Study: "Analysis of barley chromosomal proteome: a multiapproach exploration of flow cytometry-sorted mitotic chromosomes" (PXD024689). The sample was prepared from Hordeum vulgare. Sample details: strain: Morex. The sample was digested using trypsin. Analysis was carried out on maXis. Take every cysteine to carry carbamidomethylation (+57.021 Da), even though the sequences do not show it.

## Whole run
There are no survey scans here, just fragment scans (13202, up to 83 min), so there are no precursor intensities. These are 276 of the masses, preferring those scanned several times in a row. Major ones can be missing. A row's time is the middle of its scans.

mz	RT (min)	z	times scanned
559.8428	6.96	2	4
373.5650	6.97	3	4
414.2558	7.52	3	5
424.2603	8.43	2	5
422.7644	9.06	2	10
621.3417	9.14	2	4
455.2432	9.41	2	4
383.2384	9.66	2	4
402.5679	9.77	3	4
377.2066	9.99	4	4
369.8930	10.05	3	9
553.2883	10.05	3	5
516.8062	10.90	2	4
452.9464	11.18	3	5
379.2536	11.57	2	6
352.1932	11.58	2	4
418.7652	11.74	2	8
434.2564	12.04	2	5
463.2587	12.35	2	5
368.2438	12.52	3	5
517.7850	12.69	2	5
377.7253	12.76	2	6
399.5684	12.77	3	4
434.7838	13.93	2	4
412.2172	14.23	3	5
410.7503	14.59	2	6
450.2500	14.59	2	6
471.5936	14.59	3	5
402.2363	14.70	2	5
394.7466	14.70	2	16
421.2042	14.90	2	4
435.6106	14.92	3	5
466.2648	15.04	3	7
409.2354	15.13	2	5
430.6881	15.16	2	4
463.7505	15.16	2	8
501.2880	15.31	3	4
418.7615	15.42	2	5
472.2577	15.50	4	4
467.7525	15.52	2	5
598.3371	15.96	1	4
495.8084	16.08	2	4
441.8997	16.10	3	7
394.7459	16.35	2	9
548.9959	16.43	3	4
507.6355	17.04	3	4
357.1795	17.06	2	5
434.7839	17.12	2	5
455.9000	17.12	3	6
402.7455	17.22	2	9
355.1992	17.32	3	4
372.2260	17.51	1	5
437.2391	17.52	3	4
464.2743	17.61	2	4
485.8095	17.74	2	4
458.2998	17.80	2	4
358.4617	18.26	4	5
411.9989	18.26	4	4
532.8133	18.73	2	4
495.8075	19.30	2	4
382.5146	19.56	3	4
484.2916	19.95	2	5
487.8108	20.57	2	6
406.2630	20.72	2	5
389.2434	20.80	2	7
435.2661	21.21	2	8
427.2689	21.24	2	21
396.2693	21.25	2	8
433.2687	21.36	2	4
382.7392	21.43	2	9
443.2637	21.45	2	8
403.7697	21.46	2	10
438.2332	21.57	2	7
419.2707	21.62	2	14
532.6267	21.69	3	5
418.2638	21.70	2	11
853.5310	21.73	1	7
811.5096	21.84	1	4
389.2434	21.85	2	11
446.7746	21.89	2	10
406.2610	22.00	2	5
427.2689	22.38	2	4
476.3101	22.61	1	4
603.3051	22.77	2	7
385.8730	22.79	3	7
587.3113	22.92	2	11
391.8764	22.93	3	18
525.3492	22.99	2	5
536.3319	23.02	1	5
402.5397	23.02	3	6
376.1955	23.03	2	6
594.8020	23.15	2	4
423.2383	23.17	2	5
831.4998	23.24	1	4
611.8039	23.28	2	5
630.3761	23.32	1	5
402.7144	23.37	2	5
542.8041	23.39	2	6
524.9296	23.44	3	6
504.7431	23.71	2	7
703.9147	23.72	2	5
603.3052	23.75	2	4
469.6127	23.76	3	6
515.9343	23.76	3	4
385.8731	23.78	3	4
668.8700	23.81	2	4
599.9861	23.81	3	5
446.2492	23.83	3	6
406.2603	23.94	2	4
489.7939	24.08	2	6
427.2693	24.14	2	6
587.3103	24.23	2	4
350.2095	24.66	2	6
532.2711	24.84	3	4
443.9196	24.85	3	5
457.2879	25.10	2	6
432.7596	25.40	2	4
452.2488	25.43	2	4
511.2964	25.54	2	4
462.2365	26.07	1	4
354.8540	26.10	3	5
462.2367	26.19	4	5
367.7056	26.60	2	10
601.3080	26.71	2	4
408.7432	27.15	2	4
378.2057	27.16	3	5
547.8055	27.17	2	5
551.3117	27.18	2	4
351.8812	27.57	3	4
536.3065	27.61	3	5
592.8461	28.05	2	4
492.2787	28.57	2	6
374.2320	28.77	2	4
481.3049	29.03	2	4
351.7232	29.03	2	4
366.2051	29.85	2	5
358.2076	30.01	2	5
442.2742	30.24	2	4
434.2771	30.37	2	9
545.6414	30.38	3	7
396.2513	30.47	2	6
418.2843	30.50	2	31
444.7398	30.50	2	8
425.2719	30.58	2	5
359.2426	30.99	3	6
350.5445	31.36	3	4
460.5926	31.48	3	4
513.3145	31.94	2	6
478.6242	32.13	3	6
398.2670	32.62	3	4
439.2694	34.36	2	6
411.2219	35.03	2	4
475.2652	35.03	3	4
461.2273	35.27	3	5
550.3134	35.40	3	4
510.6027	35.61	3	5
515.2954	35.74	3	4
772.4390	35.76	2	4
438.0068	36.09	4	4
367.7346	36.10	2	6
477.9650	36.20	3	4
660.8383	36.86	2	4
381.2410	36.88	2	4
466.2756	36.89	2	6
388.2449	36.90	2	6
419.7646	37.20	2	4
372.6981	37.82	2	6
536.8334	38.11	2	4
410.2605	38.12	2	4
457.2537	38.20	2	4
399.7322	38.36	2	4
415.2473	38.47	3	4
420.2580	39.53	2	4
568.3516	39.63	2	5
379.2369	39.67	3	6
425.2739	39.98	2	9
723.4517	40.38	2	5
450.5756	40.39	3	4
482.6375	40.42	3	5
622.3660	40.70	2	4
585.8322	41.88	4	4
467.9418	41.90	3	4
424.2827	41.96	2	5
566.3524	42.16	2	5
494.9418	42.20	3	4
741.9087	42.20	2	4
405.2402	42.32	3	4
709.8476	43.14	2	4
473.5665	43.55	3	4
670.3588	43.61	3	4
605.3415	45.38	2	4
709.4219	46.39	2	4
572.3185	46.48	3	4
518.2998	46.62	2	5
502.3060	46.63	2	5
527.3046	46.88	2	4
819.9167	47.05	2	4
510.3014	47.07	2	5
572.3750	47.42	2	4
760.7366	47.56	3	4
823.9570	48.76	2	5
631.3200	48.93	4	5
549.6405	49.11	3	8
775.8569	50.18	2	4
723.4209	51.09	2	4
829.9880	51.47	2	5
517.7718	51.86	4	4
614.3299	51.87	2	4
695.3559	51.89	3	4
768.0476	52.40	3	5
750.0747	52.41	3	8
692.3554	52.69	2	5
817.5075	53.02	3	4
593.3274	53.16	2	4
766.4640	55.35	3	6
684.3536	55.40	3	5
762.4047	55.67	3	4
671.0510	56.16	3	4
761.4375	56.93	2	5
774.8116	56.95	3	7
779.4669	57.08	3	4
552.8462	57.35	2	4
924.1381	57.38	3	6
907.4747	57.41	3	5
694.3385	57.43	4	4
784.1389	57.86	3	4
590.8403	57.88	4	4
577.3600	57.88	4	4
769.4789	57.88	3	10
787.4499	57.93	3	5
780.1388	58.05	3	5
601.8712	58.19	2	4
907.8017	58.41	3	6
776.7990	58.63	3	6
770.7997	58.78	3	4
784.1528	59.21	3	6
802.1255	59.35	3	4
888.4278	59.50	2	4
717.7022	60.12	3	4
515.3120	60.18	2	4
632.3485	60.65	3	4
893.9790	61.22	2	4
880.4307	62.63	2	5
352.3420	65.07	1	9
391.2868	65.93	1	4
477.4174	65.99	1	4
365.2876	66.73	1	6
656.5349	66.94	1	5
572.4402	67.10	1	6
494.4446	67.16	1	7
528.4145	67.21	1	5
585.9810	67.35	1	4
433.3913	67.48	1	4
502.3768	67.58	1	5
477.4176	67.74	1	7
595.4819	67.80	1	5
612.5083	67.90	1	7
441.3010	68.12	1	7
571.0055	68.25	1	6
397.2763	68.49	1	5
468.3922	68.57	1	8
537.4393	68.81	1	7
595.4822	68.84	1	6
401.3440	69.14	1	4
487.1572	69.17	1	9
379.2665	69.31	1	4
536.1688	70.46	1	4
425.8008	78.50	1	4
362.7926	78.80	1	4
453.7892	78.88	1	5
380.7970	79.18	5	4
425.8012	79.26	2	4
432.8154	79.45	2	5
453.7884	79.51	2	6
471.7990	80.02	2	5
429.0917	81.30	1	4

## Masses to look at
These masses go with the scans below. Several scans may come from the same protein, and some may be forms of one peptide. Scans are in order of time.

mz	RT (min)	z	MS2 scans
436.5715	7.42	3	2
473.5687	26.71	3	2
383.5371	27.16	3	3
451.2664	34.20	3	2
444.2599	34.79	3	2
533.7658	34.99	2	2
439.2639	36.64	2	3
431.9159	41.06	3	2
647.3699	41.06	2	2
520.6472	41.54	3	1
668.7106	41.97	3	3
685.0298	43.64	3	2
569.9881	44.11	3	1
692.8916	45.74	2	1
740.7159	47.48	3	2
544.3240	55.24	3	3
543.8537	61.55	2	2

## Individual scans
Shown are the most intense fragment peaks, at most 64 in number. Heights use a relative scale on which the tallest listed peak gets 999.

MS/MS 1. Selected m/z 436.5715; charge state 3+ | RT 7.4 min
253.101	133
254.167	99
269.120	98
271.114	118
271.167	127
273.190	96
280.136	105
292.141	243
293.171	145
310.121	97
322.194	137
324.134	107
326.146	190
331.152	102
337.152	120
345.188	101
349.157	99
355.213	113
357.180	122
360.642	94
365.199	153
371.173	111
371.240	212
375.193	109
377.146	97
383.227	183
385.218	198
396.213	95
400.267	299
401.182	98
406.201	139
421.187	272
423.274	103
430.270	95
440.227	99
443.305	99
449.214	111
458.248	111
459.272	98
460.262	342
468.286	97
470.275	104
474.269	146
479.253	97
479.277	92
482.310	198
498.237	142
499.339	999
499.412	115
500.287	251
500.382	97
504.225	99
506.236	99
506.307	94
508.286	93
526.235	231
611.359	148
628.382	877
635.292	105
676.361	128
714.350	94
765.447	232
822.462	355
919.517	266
Top hit: WTTPGHEVRPK
Certainty: 99%
Peaks accounted for: internal PGH = 292.141 | internal GHE = 324.134 | internal TTPG = 357.180 | b3-H2O = 371.173 | y6(2+) = 383.227 | y3 = 400.267 | internal PGHE = 421.187 | y8(2+) = 460.262 | y4-NH3 = 482.310 | y4 = 499.339 | y5-NH3 = 611.359 | y5 = 628.382 | internal PGHEVR = 676.361 | y6 = 765.447 | y7 = 822.462 | y8 = 919.517

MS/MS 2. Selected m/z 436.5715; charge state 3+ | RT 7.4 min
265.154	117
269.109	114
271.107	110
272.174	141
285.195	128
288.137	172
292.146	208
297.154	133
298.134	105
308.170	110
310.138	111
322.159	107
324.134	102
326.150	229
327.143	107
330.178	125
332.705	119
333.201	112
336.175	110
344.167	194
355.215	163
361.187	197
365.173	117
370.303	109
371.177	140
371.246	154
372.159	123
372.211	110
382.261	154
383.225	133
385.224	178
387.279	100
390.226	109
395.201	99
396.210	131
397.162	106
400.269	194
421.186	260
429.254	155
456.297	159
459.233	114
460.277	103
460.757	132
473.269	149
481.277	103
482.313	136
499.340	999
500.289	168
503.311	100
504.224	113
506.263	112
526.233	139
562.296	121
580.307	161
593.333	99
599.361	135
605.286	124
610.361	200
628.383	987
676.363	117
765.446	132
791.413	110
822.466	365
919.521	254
Same precursor as scan 1 and at about the same time. Recurring here: that scan's y3, y4, y5, y6, y6(2+), y7 and y8.
Top hit: WTTPGHEVRPK
Certainty: 99%
Peaks accounted for: b2 = 288.137 | internal PGH = 292.146 | internal GHE = 324.134 | a3 = 361.187 | b3-H2O = 371.177 | y3-H2O = 382.261 | y6(2+) = 383.225 | internal EVR = 385.224 | y3 = 400.269 | internal PGHE = 421.186 | y4-NH3 = 482.313 | y4 = 499.340 | y5 = 628.383 | internal PGHEVR = 676.363 | y6 = 765.446 | y7 = 822.466 | y8 = 919.521

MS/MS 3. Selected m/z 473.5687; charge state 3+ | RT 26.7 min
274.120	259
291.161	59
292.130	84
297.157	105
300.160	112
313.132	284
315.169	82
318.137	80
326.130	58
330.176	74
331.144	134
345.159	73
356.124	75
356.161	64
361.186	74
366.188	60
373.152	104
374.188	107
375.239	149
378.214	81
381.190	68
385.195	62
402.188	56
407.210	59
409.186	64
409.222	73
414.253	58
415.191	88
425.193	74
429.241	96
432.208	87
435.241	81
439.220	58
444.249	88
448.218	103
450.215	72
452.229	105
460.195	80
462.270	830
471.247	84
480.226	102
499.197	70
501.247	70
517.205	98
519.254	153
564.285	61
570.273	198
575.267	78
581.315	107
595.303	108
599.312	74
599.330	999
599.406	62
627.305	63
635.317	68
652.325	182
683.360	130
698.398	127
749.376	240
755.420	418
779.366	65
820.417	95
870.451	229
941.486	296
Top hit: FGSWADGVHSTVR
Certainty: 99%
Peaks accounted for: b3-H2O = 274.120 | y5-H2O(2+) = 291.161 | b3 = 292.130 | internal GSW-H2O = 313.132 | internal GSW = 331.144 | internal SWA = 345.159 | internal WAD = 373.152 | y3 = 375.239 | y7(2+) = 378.214 | internal GVHS = 381.190 | internal DGVH = 409.186 | y4 = 462.270 | y9(2+) = 471.247 | y10(2+) = 564.285 | y5-H2O = 581.315 | y5 = 599.330 | y12-H2O(2+) = 627.305 | y6 = 698.398 | y7 = 755.420 | y8 = 870.451 | y9 = 941.486

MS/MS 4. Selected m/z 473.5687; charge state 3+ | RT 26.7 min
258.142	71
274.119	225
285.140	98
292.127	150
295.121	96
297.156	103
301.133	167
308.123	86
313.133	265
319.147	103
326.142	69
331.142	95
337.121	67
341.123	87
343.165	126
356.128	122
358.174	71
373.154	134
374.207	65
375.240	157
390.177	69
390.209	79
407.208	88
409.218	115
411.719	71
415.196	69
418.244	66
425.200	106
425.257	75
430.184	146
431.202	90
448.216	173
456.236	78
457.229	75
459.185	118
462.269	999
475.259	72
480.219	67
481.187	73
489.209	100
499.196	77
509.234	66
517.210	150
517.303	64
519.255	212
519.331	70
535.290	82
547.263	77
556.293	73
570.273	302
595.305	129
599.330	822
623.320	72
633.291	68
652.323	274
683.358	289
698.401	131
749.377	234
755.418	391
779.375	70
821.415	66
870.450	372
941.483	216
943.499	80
Same precursor as scan 3 and at about the same time. Shared peaks include scan 3's b3, y3, y4, y5, y6, y7, y8 and y9.
Top hit: FGSWADGVHSTVR
Certainty: 99%
Peaks accounted for: b3-H2O = 274.119 | b3 = 292.127 | internal GSW-H2O = 313.133 | internal GSW = 331.142 | internal ADGV = 343.165 | internal WAD = 373.154 | y3 = 375.240 | y4 = 462.269 | y5 = 599.330 | y6 = 698.401 | y7 = 755.418 | y8 = 870.450 | y9 = 941.483

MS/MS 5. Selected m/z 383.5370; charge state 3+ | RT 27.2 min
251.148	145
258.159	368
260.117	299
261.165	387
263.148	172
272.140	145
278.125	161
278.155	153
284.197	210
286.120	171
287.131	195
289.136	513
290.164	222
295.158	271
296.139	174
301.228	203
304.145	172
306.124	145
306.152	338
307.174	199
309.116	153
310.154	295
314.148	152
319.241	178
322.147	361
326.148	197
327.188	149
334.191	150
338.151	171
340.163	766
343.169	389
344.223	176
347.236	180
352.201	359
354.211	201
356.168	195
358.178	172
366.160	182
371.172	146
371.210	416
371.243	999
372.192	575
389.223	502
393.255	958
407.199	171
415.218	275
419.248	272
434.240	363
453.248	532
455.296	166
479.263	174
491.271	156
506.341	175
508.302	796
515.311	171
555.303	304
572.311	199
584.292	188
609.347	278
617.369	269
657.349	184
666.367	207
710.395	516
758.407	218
Top hit: none found

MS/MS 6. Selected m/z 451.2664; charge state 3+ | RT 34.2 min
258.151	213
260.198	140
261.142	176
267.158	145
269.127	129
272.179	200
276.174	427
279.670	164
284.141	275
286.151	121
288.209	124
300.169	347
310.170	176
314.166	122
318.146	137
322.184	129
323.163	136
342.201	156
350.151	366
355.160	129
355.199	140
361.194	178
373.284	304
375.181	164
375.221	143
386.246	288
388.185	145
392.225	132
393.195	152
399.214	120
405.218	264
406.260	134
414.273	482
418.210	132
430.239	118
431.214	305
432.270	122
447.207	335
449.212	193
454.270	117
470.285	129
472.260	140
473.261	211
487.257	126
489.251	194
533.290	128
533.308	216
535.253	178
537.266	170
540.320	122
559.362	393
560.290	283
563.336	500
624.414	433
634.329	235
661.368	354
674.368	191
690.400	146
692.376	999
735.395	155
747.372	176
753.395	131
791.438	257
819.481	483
Top hit: FKEKPYWIIK
Certainty: 99%
Peaks accounted for: b4-H2O(2+) = 258.151 | y2 = 260.198 | b4(2+) = 267.158 | b2 = 276.174 | y3 = 373.284 | b3-NH3 = 388.185 | b3 = 405.218 | b4 = 533.308 | y4 = 559.362 | y6 = 819.481

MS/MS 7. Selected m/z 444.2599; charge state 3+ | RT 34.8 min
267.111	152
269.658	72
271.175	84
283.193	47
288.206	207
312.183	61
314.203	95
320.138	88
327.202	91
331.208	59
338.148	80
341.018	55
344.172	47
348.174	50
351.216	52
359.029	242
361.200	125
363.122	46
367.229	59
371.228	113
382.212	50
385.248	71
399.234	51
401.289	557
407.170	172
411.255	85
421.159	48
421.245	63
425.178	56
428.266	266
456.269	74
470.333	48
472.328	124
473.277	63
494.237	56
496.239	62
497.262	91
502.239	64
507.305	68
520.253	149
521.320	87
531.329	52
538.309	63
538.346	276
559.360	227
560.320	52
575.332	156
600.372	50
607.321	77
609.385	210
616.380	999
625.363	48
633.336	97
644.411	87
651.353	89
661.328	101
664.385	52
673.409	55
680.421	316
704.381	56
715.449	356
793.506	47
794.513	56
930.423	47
Top hit: EHASLLAAHLLR
Certainty: 99%
Peaks accounted for: b2 = 267.111 | y2-NH3 = 271.175 | y2 = 288.206 | b3-H2O = 320.138 | b3 = 338.148 | internal ASLL = 385.248 | y3 = 401.289 | b4-H2O = 407.170 | b4 = 425.178 | b5-H2O = 520.253 | y4-NH3 = 521.320 | y4 = 538.346 | y5 = 609.385 | b6-H2O = 633.336 | b6 = 651.353 | y6 = 680.421 | b7-H2O = 704.381 | y7 = 793.506

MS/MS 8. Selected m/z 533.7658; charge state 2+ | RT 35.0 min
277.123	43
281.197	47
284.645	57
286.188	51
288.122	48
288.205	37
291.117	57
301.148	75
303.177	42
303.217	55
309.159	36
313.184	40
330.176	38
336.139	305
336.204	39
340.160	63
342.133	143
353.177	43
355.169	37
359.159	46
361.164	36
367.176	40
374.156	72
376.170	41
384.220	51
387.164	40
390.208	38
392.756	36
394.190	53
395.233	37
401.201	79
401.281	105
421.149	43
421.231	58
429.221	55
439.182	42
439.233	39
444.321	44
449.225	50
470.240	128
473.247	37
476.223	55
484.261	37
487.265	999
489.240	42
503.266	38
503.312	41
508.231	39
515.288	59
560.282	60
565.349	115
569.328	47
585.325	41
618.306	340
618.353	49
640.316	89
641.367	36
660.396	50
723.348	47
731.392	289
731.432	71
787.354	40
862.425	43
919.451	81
Top hit: FGMLMPSQR
Certainty: 99%
Peaks accounted for: y2 = 303.177 | b3 = 336.139 | y3 = 390.208 | a4 = 421.231 | internal LMPS = 429.221 | b4 = 449.225 | y4-NH3 = 470.240 | y4 = 487.265 | y5 = 618.306 | y6 = 731.392 | y7 = 862.425 | y8 = 919.451

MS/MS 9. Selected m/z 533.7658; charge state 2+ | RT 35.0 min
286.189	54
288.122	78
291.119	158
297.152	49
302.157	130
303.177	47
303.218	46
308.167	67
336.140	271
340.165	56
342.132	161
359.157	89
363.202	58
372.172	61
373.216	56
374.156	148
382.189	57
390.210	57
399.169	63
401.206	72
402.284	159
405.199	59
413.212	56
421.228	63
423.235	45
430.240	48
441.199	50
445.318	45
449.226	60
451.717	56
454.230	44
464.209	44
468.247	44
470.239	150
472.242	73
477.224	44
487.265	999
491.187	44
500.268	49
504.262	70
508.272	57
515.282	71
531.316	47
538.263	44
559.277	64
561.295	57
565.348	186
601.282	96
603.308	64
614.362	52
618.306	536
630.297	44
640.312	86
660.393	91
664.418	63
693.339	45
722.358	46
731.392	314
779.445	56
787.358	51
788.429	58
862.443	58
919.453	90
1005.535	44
Same precursor as scan 8 and at about the same time. The peaks in common include scan 8's b4, y2, y3, y4, y5, y6, y7 and y8.
Top hit: FGMLMPSQR
Certainty: 99%
Peaks accounted for: internal GML = 302.157 | y2 = 303.177 | b3 = 336.140 | y3 = 390.210 | a4 = 421.228 | b4 = 449.226 | y8-NH3(2+) = 451.717 | y4-NH3 = 470.239 | y4 = 487.265 | y5-NH3 = 601.282 | y5 = 618.306 | y6 = 731.392 | y7 = 862.443 | y8 = 919.453

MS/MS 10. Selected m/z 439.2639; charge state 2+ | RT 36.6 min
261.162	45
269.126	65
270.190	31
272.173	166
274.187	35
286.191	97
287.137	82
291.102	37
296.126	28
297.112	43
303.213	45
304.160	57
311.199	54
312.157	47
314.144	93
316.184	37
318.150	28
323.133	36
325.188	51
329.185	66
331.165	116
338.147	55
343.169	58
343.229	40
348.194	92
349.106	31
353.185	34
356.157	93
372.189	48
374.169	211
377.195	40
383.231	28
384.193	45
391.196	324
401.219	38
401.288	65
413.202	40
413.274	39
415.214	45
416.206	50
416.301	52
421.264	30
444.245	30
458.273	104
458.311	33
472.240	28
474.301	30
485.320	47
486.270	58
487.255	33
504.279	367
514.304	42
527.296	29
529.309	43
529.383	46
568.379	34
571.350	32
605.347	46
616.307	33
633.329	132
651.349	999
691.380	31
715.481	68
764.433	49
Top hit: LIFISER
Certainty: 95%
Peaks accounted for: internal IF = 261.162 | y2-NH3 = 287.137 | y2 = 304.160 | internal FIS = 348.194 | y3-NH3 = 374.169 | y3 = 391.196 | y4-H2O = 486.270 | y4-NH3 = 487.255 | y4 = 504.279 | y5 = 651.349 | y6 = 764.433

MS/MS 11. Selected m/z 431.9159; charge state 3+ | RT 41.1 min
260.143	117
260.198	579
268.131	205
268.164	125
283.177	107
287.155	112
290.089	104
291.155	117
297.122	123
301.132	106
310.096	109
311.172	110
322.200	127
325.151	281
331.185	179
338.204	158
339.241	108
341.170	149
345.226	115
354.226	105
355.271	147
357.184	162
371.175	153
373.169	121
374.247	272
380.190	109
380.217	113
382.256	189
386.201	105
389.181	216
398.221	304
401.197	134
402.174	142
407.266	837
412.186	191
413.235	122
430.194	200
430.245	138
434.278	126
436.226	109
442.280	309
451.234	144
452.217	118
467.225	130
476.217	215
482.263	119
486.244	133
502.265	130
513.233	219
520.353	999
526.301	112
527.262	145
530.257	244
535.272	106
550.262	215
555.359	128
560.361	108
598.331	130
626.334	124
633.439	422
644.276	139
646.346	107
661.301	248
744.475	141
Top hit: MKESGQLLFLK
Certainty: 99%
Peaks accounted for: b2 = 260.143 | y2 = 260.198 | b3-H2O = 371.175 | internal LLF = 374.247 | b3 = 389.181 | y3 = 407.266 | b4 = 476.217 | y4 = 520.353 | y5 = 633.439 | b6-NH3 = 644.276 | b6 = 661.301 | y6-NH3 = 744.475

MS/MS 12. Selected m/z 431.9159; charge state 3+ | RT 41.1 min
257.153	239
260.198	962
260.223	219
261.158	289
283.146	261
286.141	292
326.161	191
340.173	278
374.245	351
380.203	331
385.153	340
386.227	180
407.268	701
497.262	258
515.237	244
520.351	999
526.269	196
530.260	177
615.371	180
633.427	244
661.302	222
Same precursor as scan 11 and at about the same time. Recurring here: that scan's b6, y2, y3 and y4.
Top hit: MKESGQLLFLK
Certainty: 90%
Peaks accounted for: y2 = 260.198 | internal LLF = 374.245 | y3 = 407.268 | y4 = 520.351 | b6 = 661.302

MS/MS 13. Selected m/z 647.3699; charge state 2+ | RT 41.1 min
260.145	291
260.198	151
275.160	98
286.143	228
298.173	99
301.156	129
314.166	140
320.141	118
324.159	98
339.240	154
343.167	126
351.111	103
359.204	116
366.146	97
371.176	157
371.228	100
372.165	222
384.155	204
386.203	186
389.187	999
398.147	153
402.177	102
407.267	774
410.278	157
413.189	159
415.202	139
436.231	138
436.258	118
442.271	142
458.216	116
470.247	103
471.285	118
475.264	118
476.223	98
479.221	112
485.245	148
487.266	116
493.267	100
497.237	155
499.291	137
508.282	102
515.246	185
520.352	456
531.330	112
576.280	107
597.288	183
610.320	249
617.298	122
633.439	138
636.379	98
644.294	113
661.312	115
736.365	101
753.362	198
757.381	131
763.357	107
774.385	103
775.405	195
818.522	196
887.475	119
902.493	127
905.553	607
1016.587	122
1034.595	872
Same neutral mass as scan 11, in a different charge state and at about the same time. Shared peaks include that scan's b2, b3, b4, y2, y3, y4 and y5.
Top hit: MKESGQLLFLK
Certainty: 99%
Peaks accounted for: b2 = 260.145 | y2 = 260.198 | b3-H2O = 371.176 | b3-NH3 = 372.165 | internal SGQL = 386.203 | b3 = 389.187 | y3 = 407.267 | b4-H2O = 458.216 | b4 = 476.223 | y4 = 520.352 | y5 = 633.439 | b7 = 774.385 | y7 = 818.522 | b8 = 887.475 | y8 = 905.553 | y9-H2O = 1016.587 | y9 = 1034.595

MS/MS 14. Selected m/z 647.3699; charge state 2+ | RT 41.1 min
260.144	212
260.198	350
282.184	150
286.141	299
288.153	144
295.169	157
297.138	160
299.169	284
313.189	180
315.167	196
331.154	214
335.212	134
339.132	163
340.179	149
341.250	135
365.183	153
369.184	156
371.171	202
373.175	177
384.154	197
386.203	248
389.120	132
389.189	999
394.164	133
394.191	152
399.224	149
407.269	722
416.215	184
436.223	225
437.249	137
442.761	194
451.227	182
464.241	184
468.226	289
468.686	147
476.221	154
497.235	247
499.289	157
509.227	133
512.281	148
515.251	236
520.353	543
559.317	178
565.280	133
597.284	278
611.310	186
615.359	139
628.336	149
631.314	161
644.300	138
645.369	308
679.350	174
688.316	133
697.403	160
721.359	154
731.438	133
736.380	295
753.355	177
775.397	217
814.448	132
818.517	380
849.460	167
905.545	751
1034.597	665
The same precursor as scan 13 and at about the same time. Shared peaks include that scan's b3, b4, y2, y3, y4, y7, y8 and y9.
Top hit: MKESGQLLFLK
Certainty: 99%
Peaks accounted for: b2 = 260.144 | y2 = 260.198 | b6(2+) = 331.154 | b3-H2O = 371.171 | internal SGQL = 386.203 | b3 = 389.189 | y3 = 407.269 | b4 = 476.221 | y4 = 520.353 | y7 = 818.517 | y8 = 905.545 | y9 = 1034.597

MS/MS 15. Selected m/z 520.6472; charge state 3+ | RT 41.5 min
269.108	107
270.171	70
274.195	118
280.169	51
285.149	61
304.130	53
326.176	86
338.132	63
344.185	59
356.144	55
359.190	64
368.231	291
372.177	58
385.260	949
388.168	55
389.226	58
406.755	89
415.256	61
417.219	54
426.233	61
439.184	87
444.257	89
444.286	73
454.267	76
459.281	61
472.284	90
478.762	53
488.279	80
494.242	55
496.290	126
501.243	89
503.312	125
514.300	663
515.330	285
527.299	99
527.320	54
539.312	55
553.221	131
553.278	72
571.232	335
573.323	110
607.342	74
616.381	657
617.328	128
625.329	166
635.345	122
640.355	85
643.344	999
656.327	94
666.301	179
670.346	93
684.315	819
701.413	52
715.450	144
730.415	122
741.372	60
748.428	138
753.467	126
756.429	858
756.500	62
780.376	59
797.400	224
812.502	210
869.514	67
Top hit: LYKETIPVTQLVR
Certainty: 90%
Peaks accounted for: internal ETI = 344.185 | y7(2+) = 406.755 | b9-H2O(2+) = 514.300 | y4 = 515.330 | y5 = 616.381 | b5-H2O = 617.328 | b5 = 635.345 | y6 = 715.450 | b6-H2O = 730.415 | b6 = 748.428 | y7 = 812.502

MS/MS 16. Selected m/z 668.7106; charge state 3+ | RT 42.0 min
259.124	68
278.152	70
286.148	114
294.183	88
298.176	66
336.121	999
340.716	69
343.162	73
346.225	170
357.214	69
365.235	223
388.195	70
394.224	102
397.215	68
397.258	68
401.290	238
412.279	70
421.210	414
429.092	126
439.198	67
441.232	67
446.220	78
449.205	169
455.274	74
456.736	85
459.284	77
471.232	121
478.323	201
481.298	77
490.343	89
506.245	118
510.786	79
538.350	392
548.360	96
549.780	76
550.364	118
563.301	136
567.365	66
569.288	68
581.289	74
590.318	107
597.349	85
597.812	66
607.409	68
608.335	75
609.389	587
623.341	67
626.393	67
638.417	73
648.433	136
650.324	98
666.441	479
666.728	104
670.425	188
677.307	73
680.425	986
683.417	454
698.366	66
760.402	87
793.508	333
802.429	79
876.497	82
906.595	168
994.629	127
Against scan 7, this peptide measures about 673.35 Da heavier. Recurring here: that scan's y3, y4, y5, y6 and y7.
Top hit: YGDLPKEHASLLAAHLLR
Certainty: 99%
Peaks accounted for: b3 = 336.121 | y6(2+) = 340.716 | y7(2+) = 397.258 | y3 = 401.290 | a4 = 421.210 | b4 = 449.205 | y4 = 538.350 | internal PKEHA = 563.301 | y5 = 609.389 | y6 = 680.425 | b13(2+) = 698.366 | y7 = 793.508 | b15(2+) = 802.429 | y8 = 906.595

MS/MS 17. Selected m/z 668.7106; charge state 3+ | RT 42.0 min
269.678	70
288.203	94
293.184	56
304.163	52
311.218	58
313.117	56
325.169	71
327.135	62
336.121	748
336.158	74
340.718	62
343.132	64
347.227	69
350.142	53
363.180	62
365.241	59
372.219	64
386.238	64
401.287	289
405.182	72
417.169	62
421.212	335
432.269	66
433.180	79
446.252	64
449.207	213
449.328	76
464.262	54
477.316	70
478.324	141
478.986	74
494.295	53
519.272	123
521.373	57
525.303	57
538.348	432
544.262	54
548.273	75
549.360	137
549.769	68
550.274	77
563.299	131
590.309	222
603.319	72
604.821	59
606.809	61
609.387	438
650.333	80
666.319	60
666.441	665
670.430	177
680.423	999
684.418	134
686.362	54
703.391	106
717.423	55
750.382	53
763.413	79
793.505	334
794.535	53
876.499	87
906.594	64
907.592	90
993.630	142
Same precursor as scan 16 and at about the same time. The peaks in common include scan 16's b4, y3, y4, y5, y6, y6(2+), y7 and y8.
Top hit: YGDLPKEHASLLAAHLLR
Certainty: 99%
Peaks accounted for: y4(2+) = 269.678 | y2 = 288.203 | b3 = 336.121 | y6(2+) = 340.718 | y3 = 401.287 | a4 = 421.212 | b4 = 449.207 | y4 = 538.348 | b10(2+) = 549.769 | b10(2+) isotope = 550.274 | internal PKEHA = 563.299 | y5 = 609.387 | internal PKEHAS = 650.333 | y6 = 680.423 | y7 = 793.505 | y8 = 906.594 | y9 = 993.630

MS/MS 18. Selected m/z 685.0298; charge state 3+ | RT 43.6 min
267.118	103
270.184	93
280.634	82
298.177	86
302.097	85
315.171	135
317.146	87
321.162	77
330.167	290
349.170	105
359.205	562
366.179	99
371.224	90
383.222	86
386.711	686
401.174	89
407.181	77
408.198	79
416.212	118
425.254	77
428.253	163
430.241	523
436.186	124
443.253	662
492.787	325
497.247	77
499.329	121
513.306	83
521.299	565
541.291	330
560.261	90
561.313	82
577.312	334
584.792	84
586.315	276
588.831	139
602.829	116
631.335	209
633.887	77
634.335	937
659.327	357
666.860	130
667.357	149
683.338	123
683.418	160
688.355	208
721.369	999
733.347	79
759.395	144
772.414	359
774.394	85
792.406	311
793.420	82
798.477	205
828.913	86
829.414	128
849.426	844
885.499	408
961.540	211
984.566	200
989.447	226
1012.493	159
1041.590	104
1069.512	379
Top hit: HLDHGVLLVGYGASGFAPSR
Certainty: 99%
Peaks accounted for: internal GVL = 270.184 | b5(2+) = 280.634 | b6-H2O(2+) = 321.162 | b6(2+) = 330.167 | y3 = 359.205 | b3 = 366.179 | b7(2+) = 386.711 | y9-H2O(2+) = 416.212 | y4 = 430.241 | b8(2+) = 443.253 | b9(2+) = 492.787 | b10(2+) = 521.299 | b5 = 560.261 | y5 = 577.312 | y12(2+) = 584.792 | b11(2+) = 602.829 | b12(2+) = 631.335 | y6 = 634.335 | b6 = 659.327 | b13(2+) = 666.860 | b13(2+) isotope = 667.357 | y7 = 721.369 | b7 = 772.414 | y8-H2O = 774.394 | y8 = 792.406 | y9 = 849.426 | b8 = 885.499 | b9 = 984.566 | y10 = 1012.493 | b10 = 1041.590 | y11 = 1069.512

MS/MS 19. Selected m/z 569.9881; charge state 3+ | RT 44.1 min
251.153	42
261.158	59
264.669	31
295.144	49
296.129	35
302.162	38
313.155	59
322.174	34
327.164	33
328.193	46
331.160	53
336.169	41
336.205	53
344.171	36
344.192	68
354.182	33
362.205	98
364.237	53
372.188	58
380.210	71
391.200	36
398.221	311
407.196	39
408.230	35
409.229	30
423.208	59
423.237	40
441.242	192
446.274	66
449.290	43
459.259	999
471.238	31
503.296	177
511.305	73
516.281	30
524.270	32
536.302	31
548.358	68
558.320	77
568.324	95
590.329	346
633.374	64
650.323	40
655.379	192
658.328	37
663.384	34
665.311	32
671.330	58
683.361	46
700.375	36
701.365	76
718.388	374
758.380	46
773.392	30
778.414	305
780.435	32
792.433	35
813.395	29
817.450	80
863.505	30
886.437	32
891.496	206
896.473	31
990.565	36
Top hit: HVVIVDDLVQSGGTLR
Certainty: 99%
Peaks accounted for: b3 = 336.205 | internal VQSG = 372.188 | y8(2+) = 409.229 | y4 = 446.274 | b4 = 449.290 | y5 = 503.296 | b5 = 548.358 | y6 = 590.329 | b6 = 663.384 | y7-H2O = 700.375 | y7-NH3 = 701.365 | y7 = 718.388 | b7 = 778.414 | y8 = 817.450 | a8 = 863.505 | b8 = 891.496 | b9 = 990.565

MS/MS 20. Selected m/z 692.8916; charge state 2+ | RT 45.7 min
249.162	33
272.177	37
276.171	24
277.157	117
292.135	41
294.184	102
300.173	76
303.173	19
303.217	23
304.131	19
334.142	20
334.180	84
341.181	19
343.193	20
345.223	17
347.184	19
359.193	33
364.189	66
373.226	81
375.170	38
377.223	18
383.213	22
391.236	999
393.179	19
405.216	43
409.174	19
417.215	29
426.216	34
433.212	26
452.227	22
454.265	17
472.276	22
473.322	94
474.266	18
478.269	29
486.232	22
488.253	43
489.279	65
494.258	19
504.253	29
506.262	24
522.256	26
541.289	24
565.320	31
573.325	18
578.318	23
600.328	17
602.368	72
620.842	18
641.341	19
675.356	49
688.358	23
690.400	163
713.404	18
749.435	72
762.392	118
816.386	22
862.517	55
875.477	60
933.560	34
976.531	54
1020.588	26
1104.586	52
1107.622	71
Top hit: no peptide assigned

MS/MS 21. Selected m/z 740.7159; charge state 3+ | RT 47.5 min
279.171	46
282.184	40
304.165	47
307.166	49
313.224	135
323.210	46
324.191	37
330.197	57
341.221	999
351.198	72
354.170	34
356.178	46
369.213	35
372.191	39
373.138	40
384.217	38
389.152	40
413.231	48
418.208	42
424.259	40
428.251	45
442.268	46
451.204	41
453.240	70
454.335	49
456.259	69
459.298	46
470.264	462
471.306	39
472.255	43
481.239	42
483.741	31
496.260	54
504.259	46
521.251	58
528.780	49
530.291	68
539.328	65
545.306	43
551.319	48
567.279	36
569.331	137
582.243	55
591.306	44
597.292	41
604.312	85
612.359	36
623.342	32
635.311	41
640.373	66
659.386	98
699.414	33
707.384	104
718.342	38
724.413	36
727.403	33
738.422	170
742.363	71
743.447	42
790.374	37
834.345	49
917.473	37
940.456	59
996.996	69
Top hit: NLIEVAEQDYEKEKLNER
Certainty: 90%
Peaks accounted for: y2 = 304.165 | a3 = 313.224 | b3-H2O = 323.210 | b3-NH3 = 324.191 | y5(2+) = 330.197 | b3 = 341.221 | internal EQD = 373.138 | y3 = 418.208 | a4 = 442.268 | b4-NH3 = 453.240 | b4 = 470.264 | b5-H2O = 551.319 | b5 = 569.331 | b6-NH3 = 623.342 | b6 = 640.373 | y5 = 659.386 | y15(2+) = 940.456 | y16(2+) = 996.996

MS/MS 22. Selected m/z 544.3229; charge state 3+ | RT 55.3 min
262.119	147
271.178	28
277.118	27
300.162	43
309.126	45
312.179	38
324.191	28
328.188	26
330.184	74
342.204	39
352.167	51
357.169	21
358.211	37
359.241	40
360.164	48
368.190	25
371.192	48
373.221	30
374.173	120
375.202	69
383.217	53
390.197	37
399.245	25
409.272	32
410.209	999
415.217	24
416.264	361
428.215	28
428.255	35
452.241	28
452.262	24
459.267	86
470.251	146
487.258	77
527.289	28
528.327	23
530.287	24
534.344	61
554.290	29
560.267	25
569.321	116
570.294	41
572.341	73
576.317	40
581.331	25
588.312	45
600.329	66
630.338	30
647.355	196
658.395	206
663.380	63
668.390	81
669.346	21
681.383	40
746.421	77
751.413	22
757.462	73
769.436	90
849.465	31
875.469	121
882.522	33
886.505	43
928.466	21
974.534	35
Top hit: unassigned

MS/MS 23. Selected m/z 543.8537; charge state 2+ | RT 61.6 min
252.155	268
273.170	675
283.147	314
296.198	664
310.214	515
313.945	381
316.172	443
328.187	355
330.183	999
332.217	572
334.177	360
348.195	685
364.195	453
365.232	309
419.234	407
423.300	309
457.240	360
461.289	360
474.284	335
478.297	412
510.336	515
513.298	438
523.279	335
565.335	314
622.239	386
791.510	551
Top hit: VPVLLSFLAK
Certainty: 90%
Peaks accounted for: b3 = 296.198 | y4 = 478.297 | y5 = 565.335 | y7 = 791.510

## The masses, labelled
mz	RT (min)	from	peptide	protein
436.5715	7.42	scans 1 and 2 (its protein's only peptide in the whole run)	WTTPGHEVRPK	NADH dehydrogenase [ubiquinone] 1 beta subcomplex subunit 11, mitochondrial (A0A8I6XTV2) (rests on one peptide)
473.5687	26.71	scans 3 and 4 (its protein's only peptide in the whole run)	FGSWADGVHSTVR	Activator of Hsp90 ATPase AHSA1-like N-terminal domain-containing protein (A0A8I7BJ44) (rests on one peptide)
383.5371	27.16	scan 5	unassigned	-
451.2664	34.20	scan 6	FKEKPYWIIK	Predicted protein (F2DDC9)
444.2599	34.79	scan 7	EHASLLAAHLLR	HMG-Y-related protein A (F2EHE1)
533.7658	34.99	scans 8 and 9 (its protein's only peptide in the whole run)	FGMLMPSQR	Predicted protein (F2DFI2) (rests on one peptide)
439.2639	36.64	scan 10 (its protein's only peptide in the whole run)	LIFISER	PCI domain-containing protein (A0A8I6XQR4) (rests on one peptide)
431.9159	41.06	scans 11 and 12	MKESGQLLFLK	HMG-Y-related protein A (F2EHE1)
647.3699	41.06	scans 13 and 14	MKESGQLLFLK	HMG-Y-related protein A (F2EHE1)
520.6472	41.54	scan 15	LYKETIPVTQLVR	Proteasome subunit alpha type (A0A287HPN8)
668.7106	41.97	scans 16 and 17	YGDLPKEHASLLAAHLLR	HMG-Y-related protein A (F2EHE1)
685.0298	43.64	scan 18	HLDHGVLLVGYGASGFAPSR	Predicted protein (F2DDC9)
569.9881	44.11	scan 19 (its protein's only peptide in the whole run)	HVVIVDDLVQSGGTLR	ribose-phosphate diphosphokinase (M0WD89) (rests on one peptide)
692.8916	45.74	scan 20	unassigned	-
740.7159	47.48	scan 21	NLIEVAEQDYEKEKLNER	RuBisCO large subunit-binding protein subunit beta, chloroplastic (A0A8I6YA55)
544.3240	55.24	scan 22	unassigned	-
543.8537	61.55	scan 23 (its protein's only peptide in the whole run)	VPVLLSFLAK	Peroxidase (F2E0M2) (rests on one peptide)

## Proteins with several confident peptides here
- Scans 6 and 18: 2 peptides of Predicted protein (LOC123400121, F2DDC9). These scans cover residues 305-334 of its 377 residues.
- Scans 7, 11, 12, 13, 14, 16 and 17: 3 peptides of HMG-Y-related protein A (LOC123452257, F2EHE1). These scans cover residues 45-73 of its 163 residues.